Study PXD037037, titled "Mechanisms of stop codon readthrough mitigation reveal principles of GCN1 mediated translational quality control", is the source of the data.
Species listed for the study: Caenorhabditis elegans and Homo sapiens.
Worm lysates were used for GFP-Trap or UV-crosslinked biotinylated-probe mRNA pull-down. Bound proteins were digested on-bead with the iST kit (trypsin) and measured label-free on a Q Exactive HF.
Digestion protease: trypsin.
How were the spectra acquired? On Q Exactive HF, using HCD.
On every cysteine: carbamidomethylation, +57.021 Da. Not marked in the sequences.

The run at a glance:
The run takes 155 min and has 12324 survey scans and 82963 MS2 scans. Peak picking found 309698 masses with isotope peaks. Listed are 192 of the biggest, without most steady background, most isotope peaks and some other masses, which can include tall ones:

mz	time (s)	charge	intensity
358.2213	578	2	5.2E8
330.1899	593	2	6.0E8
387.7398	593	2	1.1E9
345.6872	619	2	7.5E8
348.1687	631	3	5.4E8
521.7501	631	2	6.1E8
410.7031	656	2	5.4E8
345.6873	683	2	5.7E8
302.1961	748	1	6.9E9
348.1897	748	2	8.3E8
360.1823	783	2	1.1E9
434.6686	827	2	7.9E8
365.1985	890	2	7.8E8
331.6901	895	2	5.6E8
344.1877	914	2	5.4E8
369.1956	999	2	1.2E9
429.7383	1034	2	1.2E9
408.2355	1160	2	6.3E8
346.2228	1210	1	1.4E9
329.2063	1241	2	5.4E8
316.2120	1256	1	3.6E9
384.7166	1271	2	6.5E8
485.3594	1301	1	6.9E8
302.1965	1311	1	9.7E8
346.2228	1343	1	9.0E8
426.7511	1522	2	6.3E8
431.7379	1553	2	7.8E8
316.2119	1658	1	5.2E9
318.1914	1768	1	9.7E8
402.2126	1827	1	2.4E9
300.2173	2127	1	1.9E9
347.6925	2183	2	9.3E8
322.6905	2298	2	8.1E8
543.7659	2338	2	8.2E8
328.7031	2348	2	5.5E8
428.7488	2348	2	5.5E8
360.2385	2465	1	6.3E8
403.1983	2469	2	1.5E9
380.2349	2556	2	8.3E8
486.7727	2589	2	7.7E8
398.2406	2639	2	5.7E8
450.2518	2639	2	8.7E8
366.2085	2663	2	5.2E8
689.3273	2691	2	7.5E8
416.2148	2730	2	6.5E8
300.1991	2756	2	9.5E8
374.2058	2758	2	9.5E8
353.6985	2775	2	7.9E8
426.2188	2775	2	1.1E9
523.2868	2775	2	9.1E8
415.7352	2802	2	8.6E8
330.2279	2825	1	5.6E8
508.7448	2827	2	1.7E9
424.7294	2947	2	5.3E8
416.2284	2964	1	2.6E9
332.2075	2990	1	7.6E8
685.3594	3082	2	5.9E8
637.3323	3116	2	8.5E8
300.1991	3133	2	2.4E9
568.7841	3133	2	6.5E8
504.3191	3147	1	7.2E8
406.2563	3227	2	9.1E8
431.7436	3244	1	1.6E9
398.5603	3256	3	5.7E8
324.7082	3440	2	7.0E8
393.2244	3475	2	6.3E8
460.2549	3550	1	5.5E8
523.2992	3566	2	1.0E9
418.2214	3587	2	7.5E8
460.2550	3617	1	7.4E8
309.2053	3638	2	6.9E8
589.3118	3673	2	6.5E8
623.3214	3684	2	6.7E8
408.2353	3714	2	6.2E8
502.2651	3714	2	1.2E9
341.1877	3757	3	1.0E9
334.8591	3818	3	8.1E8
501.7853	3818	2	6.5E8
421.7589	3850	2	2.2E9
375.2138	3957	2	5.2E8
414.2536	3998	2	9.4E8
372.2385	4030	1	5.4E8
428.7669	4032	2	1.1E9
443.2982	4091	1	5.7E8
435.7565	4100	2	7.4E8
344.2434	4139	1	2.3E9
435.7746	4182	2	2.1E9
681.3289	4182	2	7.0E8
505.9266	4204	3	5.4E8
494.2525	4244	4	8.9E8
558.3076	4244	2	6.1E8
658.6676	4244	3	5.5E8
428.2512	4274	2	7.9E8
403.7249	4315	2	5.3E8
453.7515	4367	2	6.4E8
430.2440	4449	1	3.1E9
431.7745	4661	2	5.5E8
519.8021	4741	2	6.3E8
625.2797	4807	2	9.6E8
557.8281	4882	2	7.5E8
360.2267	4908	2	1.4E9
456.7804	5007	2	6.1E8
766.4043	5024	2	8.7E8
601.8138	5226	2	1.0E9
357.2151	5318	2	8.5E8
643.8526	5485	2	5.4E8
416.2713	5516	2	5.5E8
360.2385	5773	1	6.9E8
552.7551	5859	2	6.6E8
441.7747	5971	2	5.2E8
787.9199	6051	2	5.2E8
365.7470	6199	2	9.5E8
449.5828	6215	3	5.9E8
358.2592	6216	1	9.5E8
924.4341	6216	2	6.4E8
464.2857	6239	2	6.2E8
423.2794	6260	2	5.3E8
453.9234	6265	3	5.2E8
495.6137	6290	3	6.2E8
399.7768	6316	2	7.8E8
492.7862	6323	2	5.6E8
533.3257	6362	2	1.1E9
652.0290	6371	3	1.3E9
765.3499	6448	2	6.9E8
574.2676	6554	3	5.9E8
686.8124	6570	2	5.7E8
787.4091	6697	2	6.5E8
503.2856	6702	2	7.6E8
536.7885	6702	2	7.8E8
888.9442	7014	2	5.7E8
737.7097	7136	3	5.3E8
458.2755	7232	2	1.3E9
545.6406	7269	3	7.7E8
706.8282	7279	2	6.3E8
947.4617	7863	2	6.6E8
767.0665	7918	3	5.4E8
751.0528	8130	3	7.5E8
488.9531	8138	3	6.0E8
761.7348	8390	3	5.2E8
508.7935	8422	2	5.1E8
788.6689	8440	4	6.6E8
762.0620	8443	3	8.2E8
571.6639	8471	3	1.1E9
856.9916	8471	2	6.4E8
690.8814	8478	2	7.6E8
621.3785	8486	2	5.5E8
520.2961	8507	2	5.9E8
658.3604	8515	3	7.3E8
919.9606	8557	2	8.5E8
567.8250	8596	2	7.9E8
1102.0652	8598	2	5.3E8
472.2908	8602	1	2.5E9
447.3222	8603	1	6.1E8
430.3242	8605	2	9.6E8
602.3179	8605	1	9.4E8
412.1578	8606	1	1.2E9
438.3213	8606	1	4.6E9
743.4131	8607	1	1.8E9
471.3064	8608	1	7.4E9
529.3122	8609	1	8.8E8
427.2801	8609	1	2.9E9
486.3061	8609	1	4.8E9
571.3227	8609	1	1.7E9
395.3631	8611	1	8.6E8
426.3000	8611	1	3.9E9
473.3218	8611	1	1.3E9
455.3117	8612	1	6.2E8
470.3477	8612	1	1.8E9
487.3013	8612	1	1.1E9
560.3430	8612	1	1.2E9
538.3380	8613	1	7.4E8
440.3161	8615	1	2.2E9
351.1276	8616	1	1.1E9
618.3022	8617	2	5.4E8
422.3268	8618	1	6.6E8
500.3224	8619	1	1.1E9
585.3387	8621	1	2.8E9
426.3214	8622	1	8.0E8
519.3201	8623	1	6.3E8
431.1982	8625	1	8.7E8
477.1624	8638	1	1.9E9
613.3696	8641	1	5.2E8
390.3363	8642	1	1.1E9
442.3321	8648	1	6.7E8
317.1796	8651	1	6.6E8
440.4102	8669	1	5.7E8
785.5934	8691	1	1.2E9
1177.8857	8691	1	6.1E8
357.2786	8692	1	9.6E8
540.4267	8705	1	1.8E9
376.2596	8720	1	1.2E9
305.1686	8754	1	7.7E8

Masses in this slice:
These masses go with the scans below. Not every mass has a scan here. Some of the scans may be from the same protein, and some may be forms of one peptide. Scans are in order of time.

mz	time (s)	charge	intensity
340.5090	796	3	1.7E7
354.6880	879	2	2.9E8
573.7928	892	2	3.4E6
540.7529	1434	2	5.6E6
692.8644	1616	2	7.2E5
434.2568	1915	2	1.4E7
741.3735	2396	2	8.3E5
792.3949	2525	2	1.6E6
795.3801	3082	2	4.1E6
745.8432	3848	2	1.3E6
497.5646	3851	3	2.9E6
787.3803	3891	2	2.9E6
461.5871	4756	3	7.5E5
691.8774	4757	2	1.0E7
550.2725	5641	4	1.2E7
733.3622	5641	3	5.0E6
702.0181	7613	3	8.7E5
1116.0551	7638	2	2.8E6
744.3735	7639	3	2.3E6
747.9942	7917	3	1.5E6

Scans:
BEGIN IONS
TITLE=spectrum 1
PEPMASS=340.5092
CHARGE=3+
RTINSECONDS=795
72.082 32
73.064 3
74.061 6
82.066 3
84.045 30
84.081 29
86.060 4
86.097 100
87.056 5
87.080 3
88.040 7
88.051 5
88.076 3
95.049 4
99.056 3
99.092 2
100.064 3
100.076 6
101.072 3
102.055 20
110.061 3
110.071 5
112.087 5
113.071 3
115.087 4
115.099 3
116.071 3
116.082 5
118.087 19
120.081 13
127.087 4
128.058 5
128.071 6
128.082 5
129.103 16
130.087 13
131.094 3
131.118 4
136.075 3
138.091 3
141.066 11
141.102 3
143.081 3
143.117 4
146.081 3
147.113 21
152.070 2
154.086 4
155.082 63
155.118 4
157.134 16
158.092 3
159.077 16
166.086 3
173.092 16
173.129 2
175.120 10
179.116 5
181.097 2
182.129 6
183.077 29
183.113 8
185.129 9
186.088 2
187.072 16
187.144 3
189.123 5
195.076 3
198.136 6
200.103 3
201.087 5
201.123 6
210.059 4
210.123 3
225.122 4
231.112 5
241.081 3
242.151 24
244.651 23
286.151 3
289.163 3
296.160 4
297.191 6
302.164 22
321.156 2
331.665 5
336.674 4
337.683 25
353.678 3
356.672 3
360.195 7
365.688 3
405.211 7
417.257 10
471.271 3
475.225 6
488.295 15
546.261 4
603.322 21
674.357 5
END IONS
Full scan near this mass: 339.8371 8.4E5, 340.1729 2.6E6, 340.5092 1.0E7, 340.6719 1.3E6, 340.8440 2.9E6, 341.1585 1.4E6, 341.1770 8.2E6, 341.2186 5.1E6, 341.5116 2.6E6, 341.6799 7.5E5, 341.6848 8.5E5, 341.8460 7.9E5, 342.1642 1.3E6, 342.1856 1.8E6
Fragment matches: 147.11 y1, 74.06 y1²⁺, 488.30 y4, 244.65 y4²⁺, 603.32 y5, 302.16 y5²⁺, 201.12 b2, 129.10 y1-H2O, 130.09 y1-NH3, 179.12 y3-NH3²⁺, 471.27 y4-NH3, 183.11 b2-H2O, 173.13 a2, 84.08 imm. K-NH3, 86.10 imm. L/I, 87.06 imm. N, 88.04 imm. D, 112.09 imm. R-NH3
Candidate: SITDDNARK
Certainty: 0.30
From: Endogenous retrovirus group K member 5 Gag polyprotein (ERVK-5, Q9HDB9, Homo sapiens), if the peptide is right

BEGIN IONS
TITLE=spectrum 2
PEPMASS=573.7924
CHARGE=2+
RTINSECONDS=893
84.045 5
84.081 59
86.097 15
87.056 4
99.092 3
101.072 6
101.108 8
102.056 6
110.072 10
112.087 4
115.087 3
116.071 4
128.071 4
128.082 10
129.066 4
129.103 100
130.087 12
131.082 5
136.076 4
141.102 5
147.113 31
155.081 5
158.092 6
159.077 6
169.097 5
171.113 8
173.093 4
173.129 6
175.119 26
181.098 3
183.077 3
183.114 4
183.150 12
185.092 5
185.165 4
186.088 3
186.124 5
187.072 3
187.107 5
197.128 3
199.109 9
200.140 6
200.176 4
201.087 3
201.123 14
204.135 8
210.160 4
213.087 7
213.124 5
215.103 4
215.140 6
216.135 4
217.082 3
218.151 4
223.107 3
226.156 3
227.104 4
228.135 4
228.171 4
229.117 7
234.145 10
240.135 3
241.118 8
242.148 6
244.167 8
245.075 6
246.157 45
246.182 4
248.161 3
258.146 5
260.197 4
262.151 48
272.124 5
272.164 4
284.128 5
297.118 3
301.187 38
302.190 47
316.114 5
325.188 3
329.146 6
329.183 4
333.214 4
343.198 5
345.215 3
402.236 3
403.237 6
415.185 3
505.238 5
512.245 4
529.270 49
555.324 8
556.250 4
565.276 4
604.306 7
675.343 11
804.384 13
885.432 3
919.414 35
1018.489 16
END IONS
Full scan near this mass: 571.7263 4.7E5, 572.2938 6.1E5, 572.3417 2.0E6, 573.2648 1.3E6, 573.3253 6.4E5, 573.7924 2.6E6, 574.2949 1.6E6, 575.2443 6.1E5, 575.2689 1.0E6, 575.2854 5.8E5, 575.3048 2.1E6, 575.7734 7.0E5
Fragment matches: 175.12 y1, 262.15 y2, 505.24 y4, 604.31 y5, 675.34 y6, 804.38 y7, 919.41 y8, 1018.49 y9, 228.17 b2, 343.20 b3, 885.43 b8, 158.09 y1-NH3, 210.16 b2-H2O, 325.19 b3-H2O, 101.11 a1, 200.18 a2, 565.28 precursor-NH3²⁺, 316.11 int. DEA, 415.19 int. VDEA, 84.05 imm. E-H2O, 84.08 imm. K-NH3, 101.07 imm. Q, 102.06 imm. E, 112.09 imm. R-NH3
Candidate: KVDEAVQDSR
Certainty: 0.99
From: SH3 domain-containing protein (CELE_F49E2.2, A6ZJ46)

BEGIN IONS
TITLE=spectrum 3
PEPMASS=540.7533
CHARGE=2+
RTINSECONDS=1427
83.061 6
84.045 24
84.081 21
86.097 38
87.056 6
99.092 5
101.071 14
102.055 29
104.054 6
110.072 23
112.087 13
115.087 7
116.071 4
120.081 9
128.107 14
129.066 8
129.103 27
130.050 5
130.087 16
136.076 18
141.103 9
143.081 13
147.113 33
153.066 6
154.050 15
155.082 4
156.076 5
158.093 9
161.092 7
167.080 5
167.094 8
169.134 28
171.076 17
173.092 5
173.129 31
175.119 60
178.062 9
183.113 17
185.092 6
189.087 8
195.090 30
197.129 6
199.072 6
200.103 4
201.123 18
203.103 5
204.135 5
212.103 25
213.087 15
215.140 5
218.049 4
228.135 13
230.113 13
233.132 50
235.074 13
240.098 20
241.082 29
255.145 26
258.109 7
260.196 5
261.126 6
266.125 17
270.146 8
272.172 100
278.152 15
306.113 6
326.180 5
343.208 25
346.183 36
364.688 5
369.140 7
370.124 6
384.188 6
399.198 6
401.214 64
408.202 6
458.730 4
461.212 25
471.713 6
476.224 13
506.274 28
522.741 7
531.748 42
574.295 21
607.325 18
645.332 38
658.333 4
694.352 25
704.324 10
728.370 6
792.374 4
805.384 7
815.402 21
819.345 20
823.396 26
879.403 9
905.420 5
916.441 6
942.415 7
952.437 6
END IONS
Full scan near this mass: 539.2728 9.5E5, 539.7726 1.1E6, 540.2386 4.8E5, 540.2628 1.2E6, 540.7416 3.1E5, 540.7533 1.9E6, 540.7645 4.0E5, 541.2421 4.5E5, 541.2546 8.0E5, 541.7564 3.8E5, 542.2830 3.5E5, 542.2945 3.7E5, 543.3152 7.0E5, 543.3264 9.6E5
Fragment matches: 175.12 y1, 272.17 y2, 343.21 y3, 506.27 y4, 607.33 y5, 694.35 y6, 823.40 y7, 952.44 y8, 258.11 b2, 158.09 y1-NH3, 255.15 y2-NH3, 326.18 y3-NH3, 805.38 y7-H2O, 240.10 b2-H2O, 241.08 b2-NH3, 369.14 b3-H2O, 370.12 b3-NH3, 101.07 a1, 230.11 a2, 531.75 precursor-H2O²⁺, 84.05 imm. E-H2O, 102.06 imm. E, 112.09 imm. R-NH3, 136.08 imm. Y
Candidate: QEESTYAPR
Certainty: 0.99
From: SH3 domain-containing protein (CELE_F49E2.2, A6ZJ46)

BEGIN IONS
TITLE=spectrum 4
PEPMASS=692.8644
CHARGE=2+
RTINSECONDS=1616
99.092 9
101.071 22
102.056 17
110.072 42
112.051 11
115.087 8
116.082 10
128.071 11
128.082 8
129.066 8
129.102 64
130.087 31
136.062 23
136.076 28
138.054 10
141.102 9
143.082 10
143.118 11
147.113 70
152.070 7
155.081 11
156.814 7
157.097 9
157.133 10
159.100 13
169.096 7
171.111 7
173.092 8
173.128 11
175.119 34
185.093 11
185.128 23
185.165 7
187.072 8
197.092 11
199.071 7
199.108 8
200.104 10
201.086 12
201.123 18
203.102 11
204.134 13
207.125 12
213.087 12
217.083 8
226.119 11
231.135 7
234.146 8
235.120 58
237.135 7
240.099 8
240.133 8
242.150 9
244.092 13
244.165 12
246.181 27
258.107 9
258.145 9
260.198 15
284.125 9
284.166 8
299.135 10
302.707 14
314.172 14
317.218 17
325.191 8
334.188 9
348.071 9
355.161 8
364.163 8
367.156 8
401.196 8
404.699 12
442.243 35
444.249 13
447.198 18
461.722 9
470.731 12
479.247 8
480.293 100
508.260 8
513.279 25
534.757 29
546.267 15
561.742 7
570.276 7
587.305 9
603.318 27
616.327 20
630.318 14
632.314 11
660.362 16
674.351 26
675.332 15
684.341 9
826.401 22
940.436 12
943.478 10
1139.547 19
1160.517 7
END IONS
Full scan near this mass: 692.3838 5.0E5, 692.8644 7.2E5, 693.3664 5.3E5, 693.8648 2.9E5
Fragment matches: 147.11 y1, 246.18 y2, 317.22 y3, 674.35 y6, 943.48 y9, 442.24 b4, 513.28 b5, 826.40 b8, 940.44 b9, 470.73 b9²⁺, 534.76 b10²⁺, 1139.55 b11, 570.28 b11²⁺, 129.10 y1-H2O, 130.09 y1-NH3, 404.70 b8-H2O²⁺, 461.72 b9-H2O²⁺, 684.34 precursor-NH3²⁺, 284.13 int. DAP, 101.07 imm. Q
Candidate: RAVDAPTDNQAVK
Certainty: 0.99
From: Protein NASP homolog 1 (nasp-1, Q17886)

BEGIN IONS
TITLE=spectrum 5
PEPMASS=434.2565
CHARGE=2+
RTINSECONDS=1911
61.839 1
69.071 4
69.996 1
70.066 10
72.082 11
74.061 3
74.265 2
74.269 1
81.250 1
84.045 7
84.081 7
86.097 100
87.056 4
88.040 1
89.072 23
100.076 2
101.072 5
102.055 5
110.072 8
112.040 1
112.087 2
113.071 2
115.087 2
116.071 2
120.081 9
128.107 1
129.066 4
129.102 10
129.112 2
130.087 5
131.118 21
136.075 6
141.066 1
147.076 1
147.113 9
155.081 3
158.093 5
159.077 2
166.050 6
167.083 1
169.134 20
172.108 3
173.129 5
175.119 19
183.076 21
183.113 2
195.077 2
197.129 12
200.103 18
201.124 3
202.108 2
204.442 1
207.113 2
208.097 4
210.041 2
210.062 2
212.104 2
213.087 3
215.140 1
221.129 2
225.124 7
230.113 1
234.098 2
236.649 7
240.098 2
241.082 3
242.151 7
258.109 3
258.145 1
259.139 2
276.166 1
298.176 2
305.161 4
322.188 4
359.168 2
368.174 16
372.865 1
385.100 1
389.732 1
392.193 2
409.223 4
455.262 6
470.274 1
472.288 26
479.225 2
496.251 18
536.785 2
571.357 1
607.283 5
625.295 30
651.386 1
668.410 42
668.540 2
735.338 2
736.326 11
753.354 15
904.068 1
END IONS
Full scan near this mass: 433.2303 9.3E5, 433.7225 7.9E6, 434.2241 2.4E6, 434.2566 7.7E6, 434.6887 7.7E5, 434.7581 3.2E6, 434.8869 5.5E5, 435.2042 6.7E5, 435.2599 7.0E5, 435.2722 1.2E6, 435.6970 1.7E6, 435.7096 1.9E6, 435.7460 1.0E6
Fragment matches: 175.12 y1, 276.17 y2, 472.29 y4, 236.65 y4²⁺, 571.36 y5, 668.41 y6, 200.10 b2, 158.09 y1-NH3, 259.14 y2-NH3, 455.26 y4-NH3, 651.39 y6-NH3, 389.73 y7-H2O²⁺, 183.08 b2-NH3, 172.11 a2, 298.18 int. PVT, 70.07 imm. P, 72.08 imm. V, 74.06 imm. T, 84.05 imm. Q-NH3, 101.07 imm. Q, 112.09 imm. R-NH3, 129.11 imm. R
Candidate: AQPVPVTR
Certainty: 0.80
From: SH3 domain-containing protein (CELE_F49E2.2, A6ZJ46), if the peptide is right

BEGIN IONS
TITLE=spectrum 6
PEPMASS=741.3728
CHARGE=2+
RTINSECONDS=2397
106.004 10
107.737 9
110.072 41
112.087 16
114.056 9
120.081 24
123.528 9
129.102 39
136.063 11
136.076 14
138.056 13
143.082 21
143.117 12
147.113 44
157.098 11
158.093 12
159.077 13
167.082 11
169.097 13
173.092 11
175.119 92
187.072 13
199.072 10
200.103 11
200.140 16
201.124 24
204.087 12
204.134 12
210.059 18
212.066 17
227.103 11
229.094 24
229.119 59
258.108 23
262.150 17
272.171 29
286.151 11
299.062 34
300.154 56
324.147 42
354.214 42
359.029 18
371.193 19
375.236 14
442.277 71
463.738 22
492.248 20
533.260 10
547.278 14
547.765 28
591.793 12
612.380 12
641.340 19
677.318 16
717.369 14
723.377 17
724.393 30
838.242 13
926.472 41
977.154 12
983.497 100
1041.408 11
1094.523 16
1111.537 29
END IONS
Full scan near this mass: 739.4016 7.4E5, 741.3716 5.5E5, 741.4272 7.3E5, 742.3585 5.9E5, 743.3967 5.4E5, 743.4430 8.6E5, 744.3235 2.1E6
Fragment matches: 175.12 y1, 262.15 y2, 375.24 y3, 641.34 y5, 926.47 y8, 463.74 y8²⁺, 983.50 y9, 492.25 y9²⁺, 1111.54 y10, 591.79 y11²⁺, 229.12 b2, 300.15 b3, 371.19 b4, 158.09 y1-NH3, 1094.52 y10-NH3, 547.28 y10-H2O²⁺, 547.77 y10-NH3²⁺, 201.12 a2, 143.08 int. AA, 159.08 int. DA-CO, 187.07 int. DA, 200.10 int. AQ, 258.11 int. DAA, 110.07 imm. H, 112.09 imm. R-NH3
Candidate: IDAAQGPSTHEISR
Certainty: 0.99
From: INTegrator complex Subunit homolog (ints-8, H2KML7)

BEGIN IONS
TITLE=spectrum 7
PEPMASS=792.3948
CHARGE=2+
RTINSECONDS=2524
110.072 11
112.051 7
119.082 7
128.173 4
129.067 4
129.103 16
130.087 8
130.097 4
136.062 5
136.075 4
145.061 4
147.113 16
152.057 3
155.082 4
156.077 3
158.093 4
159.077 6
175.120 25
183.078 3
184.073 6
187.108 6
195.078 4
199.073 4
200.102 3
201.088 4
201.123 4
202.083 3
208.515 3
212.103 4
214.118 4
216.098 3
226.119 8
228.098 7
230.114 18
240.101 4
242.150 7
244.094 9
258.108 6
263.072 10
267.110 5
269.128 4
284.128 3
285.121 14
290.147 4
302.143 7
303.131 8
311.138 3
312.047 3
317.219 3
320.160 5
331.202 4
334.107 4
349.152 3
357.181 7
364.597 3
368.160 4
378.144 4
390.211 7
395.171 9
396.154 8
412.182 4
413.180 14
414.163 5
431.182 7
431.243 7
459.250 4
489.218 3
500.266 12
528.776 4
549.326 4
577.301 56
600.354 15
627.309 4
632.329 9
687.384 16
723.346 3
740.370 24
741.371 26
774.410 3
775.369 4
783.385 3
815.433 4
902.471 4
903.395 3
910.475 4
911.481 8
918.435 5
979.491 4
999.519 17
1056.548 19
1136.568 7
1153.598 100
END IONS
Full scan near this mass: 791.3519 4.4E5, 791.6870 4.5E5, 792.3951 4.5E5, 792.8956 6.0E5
Fragment matches: 175.12 y1, 390.21 y3, 600.35 y5, 687.38 y6, 815.43 y7, 902.47 y8, 999.52 y9, 500.27 y9²⁺, 1056.55 y10, 528.78 y10²⁺, 1153.60 y11, 577.30 y11²⁺, 145.06 b2, 202.08 b3, 303.13 b4, 431.18 b5, 158.09 y1-NH3, 1136.57 y11-NH3, 632.33 y12-H2O²⁺, 184.07 b3-H2O, 285.12 b4-H2O, 413.18 b5-H2O, 414.16 b5-NH3, 783.39 precursor-H2O²⁺, 155.08 int. PG, 159.08 int. GT, 201.12 int. IS, 212.10 int. TQ-H2O, 216.10 int. SQ, 226.12 int. QP, 230.11 int. TQ
Candidate: GSGTQPGPSQSPISQR
Certainty: 0.99
From: Protein unc-50 (unc-50, Q10045)

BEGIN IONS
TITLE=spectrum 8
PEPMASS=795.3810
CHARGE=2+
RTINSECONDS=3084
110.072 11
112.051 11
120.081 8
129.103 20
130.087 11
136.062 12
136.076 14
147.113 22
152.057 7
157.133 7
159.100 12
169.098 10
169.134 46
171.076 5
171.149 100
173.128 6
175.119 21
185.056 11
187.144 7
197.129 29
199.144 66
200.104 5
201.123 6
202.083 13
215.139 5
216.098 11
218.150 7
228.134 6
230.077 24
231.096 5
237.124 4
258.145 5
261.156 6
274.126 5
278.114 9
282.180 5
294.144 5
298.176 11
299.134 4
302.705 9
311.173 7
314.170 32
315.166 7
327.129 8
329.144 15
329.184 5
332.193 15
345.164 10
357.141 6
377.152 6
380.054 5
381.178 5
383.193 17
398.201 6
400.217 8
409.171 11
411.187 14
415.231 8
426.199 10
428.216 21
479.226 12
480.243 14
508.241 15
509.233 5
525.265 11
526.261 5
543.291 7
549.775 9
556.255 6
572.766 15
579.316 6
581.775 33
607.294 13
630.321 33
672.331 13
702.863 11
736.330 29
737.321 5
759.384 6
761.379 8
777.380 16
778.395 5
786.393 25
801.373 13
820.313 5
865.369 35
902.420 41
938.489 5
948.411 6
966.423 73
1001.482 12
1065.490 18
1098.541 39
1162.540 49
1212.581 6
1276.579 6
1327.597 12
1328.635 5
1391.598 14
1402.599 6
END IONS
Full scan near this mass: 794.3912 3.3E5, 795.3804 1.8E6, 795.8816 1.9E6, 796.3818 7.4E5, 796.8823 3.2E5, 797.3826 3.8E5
Fragment matches: 147.11 y1, 218.15 y2, 332.19 y3, 479.23 y4, 607.29 y5, 736.33 y6, 865.37 y7, 966.42 y8, 1065.49 y9, 1162.54 y10, 581.78 y10²⁺, 1276.58 y11, 1391.60 y12, 199.14 b2, 314.17 b3, 428.22 b4, 525.27 b5, 129.10 y1-H2O, 130.09 y1-NH3, 201.12 y2-NH3, 315.17 y3-NH3, 415.23 y4-CH4SO, 543.29 y5-CH4SO, 672.33 y6-CH4SO, 801.37 y7-CH4SO, 902.42 y8-CH4SO, 948.41 y8-H2O, 1098.54 y10-CH4SO, 549.78 y10-CH4SO²⁺, 572.77 y10-H2O²⁺, 1212.58 y11-CH4SO, 737.32 y13-NH3²⁺, 411.19 b4-NH3, 508.24 b5-NH3, 171.15 a2, 400.22 a4, 169.13 int. PV-CO, 197.13 int. PV, 202.08 int. DN-CO, 230.08 int. DN, 231.10 int. TE, 298.18 int. PVT, 311.17 int. NPV, 327.13 int. DNP, 329.14 int. VDN, 426.20 int. VDNP
Candidate: VVDNPVTEEQM(+15.99)NAK
Certainty: 0.99
From: SH3 domain-containing protein (CELE_F49E2.2, A6ZJ46)

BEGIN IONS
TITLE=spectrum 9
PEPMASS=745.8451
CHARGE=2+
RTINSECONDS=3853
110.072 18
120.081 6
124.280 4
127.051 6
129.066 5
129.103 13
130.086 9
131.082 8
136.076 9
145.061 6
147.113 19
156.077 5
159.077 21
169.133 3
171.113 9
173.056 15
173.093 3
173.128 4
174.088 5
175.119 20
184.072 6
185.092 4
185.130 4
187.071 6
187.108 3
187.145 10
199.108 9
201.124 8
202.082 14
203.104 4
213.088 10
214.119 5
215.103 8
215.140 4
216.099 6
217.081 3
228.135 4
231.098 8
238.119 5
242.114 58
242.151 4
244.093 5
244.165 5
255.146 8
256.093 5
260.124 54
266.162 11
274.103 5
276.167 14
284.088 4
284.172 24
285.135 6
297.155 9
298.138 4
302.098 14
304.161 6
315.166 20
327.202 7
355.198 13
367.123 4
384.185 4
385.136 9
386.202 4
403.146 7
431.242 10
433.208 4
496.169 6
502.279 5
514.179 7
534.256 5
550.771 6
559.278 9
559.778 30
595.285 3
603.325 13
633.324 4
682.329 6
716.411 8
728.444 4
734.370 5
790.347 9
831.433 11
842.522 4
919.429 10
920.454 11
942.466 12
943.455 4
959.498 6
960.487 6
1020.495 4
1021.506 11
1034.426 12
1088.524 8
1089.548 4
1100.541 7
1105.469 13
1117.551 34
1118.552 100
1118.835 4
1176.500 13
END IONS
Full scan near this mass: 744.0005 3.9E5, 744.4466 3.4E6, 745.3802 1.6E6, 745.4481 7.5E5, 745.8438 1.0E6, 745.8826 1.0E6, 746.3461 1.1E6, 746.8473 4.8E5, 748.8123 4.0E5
Fragment matches: 147.11 y1, 284.17 y2, 431.24 y3, 502.28 y4, 603.33 y5, 716.41 y6, 831.43 y7, 959.50 y8, 1088.52 y9, 173.06 b2, 302.10 b3, 403.15 b4, 129.10 y1-H2O, 130.09 y1-NH3, 266.16 y2-H2O, 942.47 y8-NH3, 284.09 b3-H2O, 385.14 b4-H2O, 514.18 b5-H2O, 145.06 a2, 274.10 a3, 110.07 imm. H, 120.08 imm. F
Candidate: N(+0.98)GETEQDITAFHK
Certainty: 0.98
From: SH3 domain-containing protein (CELE_F49E2.2, A6ZJ46)

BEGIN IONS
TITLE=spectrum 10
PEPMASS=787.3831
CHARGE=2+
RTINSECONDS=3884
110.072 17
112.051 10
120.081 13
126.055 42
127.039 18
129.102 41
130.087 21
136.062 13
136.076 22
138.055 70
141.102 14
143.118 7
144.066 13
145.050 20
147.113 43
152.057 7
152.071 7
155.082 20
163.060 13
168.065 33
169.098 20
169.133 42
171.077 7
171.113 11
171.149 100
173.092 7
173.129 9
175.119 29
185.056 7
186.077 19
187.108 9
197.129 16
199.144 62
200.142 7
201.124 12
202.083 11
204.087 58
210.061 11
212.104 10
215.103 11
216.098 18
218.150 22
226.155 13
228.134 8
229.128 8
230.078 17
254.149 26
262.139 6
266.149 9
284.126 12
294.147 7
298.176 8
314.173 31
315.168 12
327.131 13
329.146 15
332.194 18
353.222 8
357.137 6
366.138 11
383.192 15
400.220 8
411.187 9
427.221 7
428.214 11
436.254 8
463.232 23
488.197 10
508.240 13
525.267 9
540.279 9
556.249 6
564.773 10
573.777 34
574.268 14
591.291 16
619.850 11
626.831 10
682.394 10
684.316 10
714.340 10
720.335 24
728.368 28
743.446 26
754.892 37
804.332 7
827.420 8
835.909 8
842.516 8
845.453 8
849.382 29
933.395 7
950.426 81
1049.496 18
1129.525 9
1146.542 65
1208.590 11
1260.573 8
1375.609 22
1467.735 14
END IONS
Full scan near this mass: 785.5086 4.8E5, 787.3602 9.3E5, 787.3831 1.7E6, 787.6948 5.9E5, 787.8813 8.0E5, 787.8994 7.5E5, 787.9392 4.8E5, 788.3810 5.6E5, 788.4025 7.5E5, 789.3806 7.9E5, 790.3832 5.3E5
Against scan 8, this peptide measures about 16.00 Da lighter. The peaks in common include that scan's b2, b3, b4, b5, y1, y2 and y3. Shifted by that mass: scan 8's y4 to 463.23, y5 to 591.29, y6 to 720.34, y7 to 849.38, y8 to 950.43.
Fragment matches: 147.11 y1, 218.15 y2, 332.19 y3, 463.23 y4, 591.29 y5, 720.34 y6, 849.38 y7, 950.43 y8, 1049.50 y9, 1146.54 y10, 573.78 y10²⁺, 1375.61 y12, 199.14 b2, 314.17 b3, 428.21 b4, 525.27 b5, 129.10 y1-H2O, 130.09 y1-NH3, 201.12 y2-NH3, 315.17 y3-NH3, 574.27 y5-NH3, 933.40 y8-NH3, 1129.53 y10-NH3, 564.77 y10-H2O²⁺, 411.19 b4-NH3, 508.24 b5-NH3, 171.15 a2, 400.22 a4, 298.18 int. PVT, 327.13 int. DNP, 329.15 int. VDN, 427.22 int. PVTE, 488.20 int. TEEQ, 684.32 int. PVTEEQ
Candidate: VVDNPVTEEQMNAK
Certainty: 0.99
From: SH3 domain-containing protein (CELE_F49E2.2, A6ZJ46)

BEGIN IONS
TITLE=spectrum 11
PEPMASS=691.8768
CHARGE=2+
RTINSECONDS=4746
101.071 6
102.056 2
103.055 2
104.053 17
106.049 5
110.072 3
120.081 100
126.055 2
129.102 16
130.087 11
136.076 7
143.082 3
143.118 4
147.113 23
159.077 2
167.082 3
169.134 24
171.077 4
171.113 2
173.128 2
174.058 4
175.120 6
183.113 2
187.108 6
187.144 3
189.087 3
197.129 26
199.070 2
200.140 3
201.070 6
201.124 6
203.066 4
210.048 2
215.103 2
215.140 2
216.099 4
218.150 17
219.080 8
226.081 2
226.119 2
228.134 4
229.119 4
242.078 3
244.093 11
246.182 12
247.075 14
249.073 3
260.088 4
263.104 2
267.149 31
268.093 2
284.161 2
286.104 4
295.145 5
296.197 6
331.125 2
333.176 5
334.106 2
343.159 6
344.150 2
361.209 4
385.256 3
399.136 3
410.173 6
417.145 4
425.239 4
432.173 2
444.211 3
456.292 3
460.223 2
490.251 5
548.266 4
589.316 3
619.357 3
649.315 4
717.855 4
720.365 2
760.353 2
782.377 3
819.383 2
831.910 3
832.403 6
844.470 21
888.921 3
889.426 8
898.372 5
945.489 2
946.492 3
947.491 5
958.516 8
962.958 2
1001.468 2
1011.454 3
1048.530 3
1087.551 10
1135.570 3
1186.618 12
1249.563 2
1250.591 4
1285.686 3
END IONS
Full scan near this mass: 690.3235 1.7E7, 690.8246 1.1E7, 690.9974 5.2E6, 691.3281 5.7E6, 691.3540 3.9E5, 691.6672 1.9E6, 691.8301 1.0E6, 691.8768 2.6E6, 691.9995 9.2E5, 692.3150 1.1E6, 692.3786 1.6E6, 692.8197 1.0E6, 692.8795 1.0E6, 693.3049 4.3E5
Fragment matches: 175.12 y1, 385.26 y3, 456.29 y4, 619.36 y5, 844.47 y7, 958.52 y8, 1087.55 y9, 1186.62 y10, 1285.69 y11, 197.13 b2, 296.20 b3, 425.24 b4, 169.13 a2, 343.16 int. VEN, 101.07 imm. Q, 102.06 imm. E, 136.08 imm. Y
Candidate: PVVENPQYAPIR
Certainty: 0.99
From: SH3 domain-containing protein (CELE_F49E2.2, A6ZJ46)

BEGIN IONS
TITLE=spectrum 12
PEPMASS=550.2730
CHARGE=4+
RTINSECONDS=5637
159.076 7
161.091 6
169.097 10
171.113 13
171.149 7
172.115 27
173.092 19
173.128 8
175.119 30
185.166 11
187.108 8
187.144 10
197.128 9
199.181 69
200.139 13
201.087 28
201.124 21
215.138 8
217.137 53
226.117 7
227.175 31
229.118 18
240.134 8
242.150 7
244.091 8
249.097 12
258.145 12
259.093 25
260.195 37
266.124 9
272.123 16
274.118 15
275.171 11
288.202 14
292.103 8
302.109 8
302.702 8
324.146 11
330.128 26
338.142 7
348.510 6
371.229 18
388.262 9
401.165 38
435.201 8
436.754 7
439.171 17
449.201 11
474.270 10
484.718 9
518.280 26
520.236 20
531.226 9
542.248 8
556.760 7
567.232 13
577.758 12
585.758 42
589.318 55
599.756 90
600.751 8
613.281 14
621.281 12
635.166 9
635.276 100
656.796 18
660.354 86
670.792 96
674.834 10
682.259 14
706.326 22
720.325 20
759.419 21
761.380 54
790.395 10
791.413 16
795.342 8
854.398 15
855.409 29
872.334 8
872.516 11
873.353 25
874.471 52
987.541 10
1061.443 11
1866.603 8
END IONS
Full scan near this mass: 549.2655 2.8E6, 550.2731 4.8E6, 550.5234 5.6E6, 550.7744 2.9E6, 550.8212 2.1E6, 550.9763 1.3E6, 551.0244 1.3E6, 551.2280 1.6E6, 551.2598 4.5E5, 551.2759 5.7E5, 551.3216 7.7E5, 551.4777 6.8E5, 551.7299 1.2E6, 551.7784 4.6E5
Fragment matches: 260.20 y2, 518.28 y4, 589.32 y5, 660.35 y6, 759.42 y7, 302.11 b2, 439.17 b3, 567.23 b4, 682.26 b5, 795.34 b6, 1061.44 b8, 531.23 b8²⁺, 599.76 b9²⁺, 635.28 b10²⁺, 670.79 b11²⁺, 720.33 b12²⁺, 371.23 y3-H2O, 274.12 a2, 242.15 int. AAV, 272.12 int. AAE, 330.13 int. AEE, 401.17 int. AAEE
Candidate: DWHQDLHEHAAVVAAEEIK
Certainty: 0.99
From: SH3 domain-containing protein (CELE_F49E2.2, A6ZJ46)

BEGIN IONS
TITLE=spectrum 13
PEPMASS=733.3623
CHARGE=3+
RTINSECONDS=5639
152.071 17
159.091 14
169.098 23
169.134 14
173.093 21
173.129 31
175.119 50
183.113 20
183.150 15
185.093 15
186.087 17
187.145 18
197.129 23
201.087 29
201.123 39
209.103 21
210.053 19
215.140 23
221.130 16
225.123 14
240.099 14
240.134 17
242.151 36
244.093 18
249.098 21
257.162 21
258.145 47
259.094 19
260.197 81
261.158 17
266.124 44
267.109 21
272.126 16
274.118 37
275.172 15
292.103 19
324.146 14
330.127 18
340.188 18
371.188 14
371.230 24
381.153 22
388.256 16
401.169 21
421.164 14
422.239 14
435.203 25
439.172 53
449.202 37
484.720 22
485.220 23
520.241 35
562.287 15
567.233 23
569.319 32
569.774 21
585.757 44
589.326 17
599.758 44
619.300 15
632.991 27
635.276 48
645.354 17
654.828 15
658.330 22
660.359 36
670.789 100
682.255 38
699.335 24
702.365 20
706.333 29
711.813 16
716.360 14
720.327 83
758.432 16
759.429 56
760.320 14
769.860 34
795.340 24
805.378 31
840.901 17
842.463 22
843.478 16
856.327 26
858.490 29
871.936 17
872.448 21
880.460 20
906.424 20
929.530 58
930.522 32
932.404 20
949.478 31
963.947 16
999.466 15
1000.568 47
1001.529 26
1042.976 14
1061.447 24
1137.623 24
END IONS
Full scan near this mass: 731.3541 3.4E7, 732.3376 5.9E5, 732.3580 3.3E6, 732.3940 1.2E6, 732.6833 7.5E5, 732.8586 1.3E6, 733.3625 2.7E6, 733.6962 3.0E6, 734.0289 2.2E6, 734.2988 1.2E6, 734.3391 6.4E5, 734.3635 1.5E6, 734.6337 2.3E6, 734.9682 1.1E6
The same neutral mass as scan 12, in a different charge state and at about the same time. Recurring here: that scan's b9²⁺, b10²⁺, b11²⁺, b12²⁺, y2, y5, y6 and y7.
Fragment matches: 260.20 y2, 589.33 y5, 660.36 y6, 759.43 y7, 858.49 y8, 929.53 y9, 1000.57 y10, 1137.62 y11, 569.32 y11²⁺, 702.37 y13²⁺, 880.46 y16²⁺, 632.99 y17³⁺, 439.17 b3, 567.23 b4, 682.26 b5, 795.34 b6, 932.40 b7, 1061.45 b8, 599.76 b9²⁺, 635.28 b10²⁺, 670.79 b11²⁺, 720.33 b12²⁺, 769.86 b13²⁺, 805.38 b14²⁺, 840.90 b15²⁺, 371.23 y3-H2O, 871.94 y16-NH3²⁺, 421.16 b3-H2O, 711.81 b12-NH3²⁺, 274.12 a2, 173.09 int. AE-CO, 201.09 int. AE, 209.10 int. HA, 242.15 int. AAV, 244.09 int. QD, 249.10 int. HE-H2O, 259.09 int. EE, 266.12 int. HQ, 267.11 int. HE, 272.13 int. AAE, 324.15 int. WH, 330.13 int. AEE, 381.15 int. HQD, 401.17 int. AAEE, 159.09 imm. W
Candidate: DWHQDLHEHAAVVAAEEIK
Certainty: 0.99
From: SH3 domain-containing protein (CELE_F49E2.2, A6ZJ46)

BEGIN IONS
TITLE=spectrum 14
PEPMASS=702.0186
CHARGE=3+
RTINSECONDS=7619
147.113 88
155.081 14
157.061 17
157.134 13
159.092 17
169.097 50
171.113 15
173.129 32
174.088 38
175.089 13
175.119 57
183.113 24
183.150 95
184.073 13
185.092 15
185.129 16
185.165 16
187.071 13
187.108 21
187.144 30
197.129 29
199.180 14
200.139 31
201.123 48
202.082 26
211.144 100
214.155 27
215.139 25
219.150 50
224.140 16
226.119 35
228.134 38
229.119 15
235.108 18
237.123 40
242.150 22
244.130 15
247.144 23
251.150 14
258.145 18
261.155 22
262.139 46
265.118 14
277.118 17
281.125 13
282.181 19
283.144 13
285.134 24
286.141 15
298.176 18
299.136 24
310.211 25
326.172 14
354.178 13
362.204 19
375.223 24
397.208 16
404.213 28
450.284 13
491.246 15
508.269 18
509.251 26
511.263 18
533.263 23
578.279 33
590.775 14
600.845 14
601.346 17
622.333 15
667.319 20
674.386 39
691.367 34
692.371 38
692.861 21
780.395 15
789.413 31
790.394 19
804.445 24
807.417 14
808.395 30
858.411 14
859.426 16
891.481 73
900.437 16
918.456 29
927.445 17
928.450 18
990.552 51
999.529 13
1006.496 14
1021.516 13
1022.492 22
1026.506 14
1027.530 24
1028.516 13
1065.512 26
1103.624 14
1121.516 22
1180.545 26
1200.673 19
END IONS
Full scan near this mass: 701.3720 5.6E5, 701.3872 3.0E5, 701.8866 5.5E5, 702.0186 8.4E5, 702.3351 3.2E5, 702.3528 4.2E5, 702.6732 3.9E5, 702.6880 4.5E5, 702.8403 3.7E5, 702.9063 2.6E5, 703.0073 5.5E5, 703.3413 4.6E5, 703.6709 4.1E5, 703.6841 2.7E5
Fragment matches: 147.11 y1, 674.39 y5, 789.41 y6, 918.46 y7, 1065.51 y8, 533.26 y8²⁺, 1180.55 y9, 590.78 y9²⁺, 242.15 b2, 858.41 b14²⁺, 258.15 y2-H2O, 900.44 y7-H2O, 224.14 b2-H2O, 508.27 b4-H2O, 509.25 b4-NH3, 622.33 b5-NH3, 807.42 b7-H2O, 808.40 b7-NH3, 404.21 b7-H2O²⁺, 1021.52 b9-H2O, 1022.49 b9-NH3, 511.26 b9-H2O²⁺, 214.16 a2, 286.14 int. ADV
Candidate: QLFHLADVDFEDERLEK
Certainty: 0.99
From: glutathione transferase (gst-13, Q22814)

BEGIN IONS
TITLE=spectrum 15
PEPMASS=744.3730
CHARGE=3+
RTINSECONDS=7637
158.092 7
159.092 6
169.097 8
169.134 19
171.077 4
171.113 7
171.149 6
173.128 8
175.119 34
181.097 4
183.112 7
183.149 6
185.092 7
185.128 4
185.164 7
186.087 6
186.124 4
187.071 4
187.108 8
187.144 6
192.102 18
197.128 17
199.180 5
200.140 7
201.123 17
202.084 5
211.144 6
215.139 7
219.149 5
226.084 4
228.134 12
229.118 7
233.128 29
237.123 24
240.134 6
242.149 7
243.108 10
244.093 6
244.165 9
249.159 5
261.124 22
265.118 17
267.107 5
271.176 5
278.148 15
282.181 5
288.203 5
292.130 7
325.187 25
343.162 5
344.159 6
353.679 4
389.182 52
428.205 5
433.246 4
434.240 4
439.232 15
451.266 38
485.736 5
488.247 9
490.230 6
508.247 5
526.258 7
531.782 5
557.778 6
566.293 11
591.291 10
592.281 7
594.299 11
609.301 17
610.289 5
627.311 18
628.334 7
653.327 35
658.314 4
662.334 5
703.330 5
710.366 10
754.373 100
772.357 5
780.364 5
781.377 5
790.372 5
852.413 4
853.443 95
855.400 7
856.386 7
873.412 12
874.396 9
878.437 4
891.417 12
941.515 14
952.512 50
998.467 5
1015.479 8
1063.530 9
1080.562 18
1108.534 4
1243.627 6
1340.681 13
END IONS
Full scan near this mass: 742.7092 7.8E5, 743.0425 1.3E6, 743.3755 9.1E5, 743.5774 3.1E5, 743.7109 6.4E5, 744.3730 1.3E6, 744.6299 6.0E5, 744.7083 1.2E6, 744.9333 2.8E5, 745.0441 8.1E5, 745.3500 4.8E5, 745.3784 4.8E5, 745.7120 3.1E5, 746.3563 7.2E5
Fragment matches: 175.12 y1, 288.20 y2, 451.27 y3, 566.29 y4, 653.33 y5, 754.37 y6, 853.44 y7, 952.51 y8, 1080.56 y9, 1243.63 y10, 1340.68 y11, 265.12 b2, 790.37 b7, 891.42 b8, 158.09 y1-NH3, 271.18 y2-NH3, 434.24 y3-NH3, 1063.53 y9-NH3, 531.78 y9-H2O²⁺, 662.33 y11-NH3²⁺, 344.16 b3-H2O, 772.36 b7-H2O, 873.41 b8-H2O, 874.40 b8-NH3, 237.12 a2, 169.13 int. PV-CO, 173.13 int. VT-CO, 183.11 int. VT-H2O, 197.13 int. PV, 200.14 int. VQ-CO, 201.12 int. VT, 202.08 int. NS, 228.13 int. VQ, 233.13 int. PY-CO, 243.11 int. QN, 261.12 int. PY, 292.13 int. YQ, 325.19 int. PVQ, 389.18 int. PYQ, 439.23 int. PVQN, 488.25 int. PYQV, 490.23 int. TPYQ, 526.26 int. PVQNS, 627.31 int. PVQNST
Candidate: YTPVQNSTPYQVVTSDYIR
Certainty: 0.99
From: SH3 domain-containing protein (CELE_F49E2.2, A6ZJ46)

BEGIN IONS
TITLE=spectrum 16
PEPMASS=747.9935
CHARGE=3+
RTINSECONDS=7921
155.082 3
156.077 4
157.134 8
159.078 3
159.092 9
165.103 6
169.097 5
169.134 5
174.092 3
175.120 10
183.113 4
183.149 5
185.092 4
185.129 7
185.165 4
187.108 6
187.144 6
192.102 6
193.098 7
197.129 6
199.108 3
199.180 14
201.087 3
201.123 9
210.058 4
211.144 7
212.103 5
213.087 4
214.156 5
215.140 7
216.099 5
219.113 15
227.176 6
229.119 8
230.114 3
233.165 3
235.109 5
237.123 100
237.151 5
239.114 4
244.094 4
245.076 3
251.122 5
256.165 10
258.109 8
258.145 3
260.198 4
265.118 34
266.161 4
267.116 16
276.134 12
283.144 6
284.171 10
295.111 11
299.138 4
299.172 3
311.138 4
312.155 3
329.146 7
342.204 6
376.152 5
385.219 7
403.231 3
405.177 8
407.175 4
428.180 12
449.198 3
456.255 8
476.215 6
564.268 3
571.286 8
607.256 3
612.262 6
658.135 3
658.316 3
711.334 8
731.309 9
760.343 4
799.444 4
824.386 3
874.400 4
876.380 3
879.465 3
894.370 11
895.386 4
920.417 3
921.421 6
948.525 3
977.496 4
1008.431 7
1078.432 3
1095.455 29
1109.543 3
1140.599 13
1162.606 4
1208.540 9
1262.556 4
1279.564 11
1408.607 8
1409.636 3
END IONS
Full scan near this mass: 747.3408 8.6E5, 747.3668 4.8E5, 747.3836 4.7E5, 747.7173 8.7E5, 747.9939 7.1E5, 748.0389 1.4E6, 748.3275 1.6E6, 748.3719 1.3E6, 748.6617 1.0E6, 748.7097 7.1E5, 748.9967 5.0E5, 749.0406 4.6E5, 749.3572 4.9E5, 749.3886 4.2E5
Fragment matches: 284.17 y2, 385.22 y3, 456.26 y4, 571.29 y5, 731.31 y6, 894.37 y7, 1008.43 y8, 1095.46 y9, 1208.54 y10, 1279.56 y11, 1408.61 y12, 265.12 b2, 428.18 b3, 266.16 y2-H2O, 876.38 y7-H2O, 1078.43 y9-NH3, 1262.56 y11-NH3, 237.12 a2, 329.15 int. QEA, 405.18 int. FQE, 407.18 int. MFQ, 476.22 int. FQEA
Candidate: TYYMFQEALSNYCDATHK
Certainty: 0.99
From: SH3 domain-containing protein (CELE_F49E2.2, A6ZJ46)

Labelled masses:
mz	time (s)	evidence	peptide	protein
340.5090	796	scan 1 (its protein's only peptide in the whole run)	SITDDNARK (only a guess)	ERVK-5, if the peptide is right (rests on one peptide)
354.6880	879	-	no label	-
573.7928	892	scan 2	KVDEAVQDSR	SH3 domain-containing protein (A6ZJ46)
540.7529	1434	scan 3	QEESTYAPR	SH3 domain-containing protein (A6ZJ46)
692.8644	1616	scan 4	RAVDAPTDNQAVK	nasp-1
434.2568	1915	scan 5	AQPVPVTR (uncertain)	SH3 domain-containing protein (A6ZJ46), if the peptide is right
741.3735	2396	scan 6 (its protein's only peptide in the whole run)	IDAAQGPSTHEISR	ints-8 (rests on one peptide)
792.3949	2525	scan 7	GSGTQPGPSQSPISQR	unc-50
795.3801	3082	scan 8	VVDNPVTEEQM(+15.99)NAK	SH3 domain-containing protein (A6ZJ46)
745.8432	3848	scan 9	N(+0.98)GETEQDITAFHK	SH3 domain-containing protein (A6ZJ46)
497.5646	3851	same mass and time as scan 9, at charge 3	N(+0.98)GETEQDITAFHK	SH3 domain-containing protein (A6ZJ46)
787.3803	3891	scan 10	VVDNPVTEEQMNAK	SH3 domain-containing protein (A6ZJ46)
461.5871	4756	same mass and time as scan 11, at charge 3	PVVENPQYAPIR	SH3 domain-containing protein (A6ZJ46)
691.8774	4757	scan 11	PVVENPQYAPIR	SH3 domain-containing protein (A6ZJ46)
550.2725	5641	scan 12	DWHQDLHEHAAVVAAEEIK	SH3 domain-containing protein (A6ZJ46)
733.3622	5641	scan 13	DWHQDLHEHAAVVAAEEIK	SH3 domain-containing protein (A6ZJ46)
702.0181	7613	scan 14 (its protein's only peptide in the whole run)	QLFHLADVDFEDERLEK	gst-13 (rests on one peptide)
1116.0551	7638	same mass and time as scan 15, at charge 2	YTPVQNSTPYQVVTSDYIR	SH3 domain-containing protein (A6ZJ46)
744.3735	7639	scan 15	YTPVQNSTPYQVVTSDYIR	SH3 domain-containing protein (A6ZJ46)
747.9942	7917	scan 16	TYYMFQEALSNYCDATHK	SH3 domain-containing protein (A6ZJ46)

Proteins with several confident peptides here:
- Scans 2, 3, 8, 9, 10, 11, 12, 13, 15 and 16: 8 peptides of SH3 domain-containing protein (CELE_F49E2.2, A6ZJ46). These scans cover residues 103-120, 197-209, 274-292, 298-307, 368-379, 388-396, 444-462 and 466-479 of its 576 residues. Scan 5 may belong here too.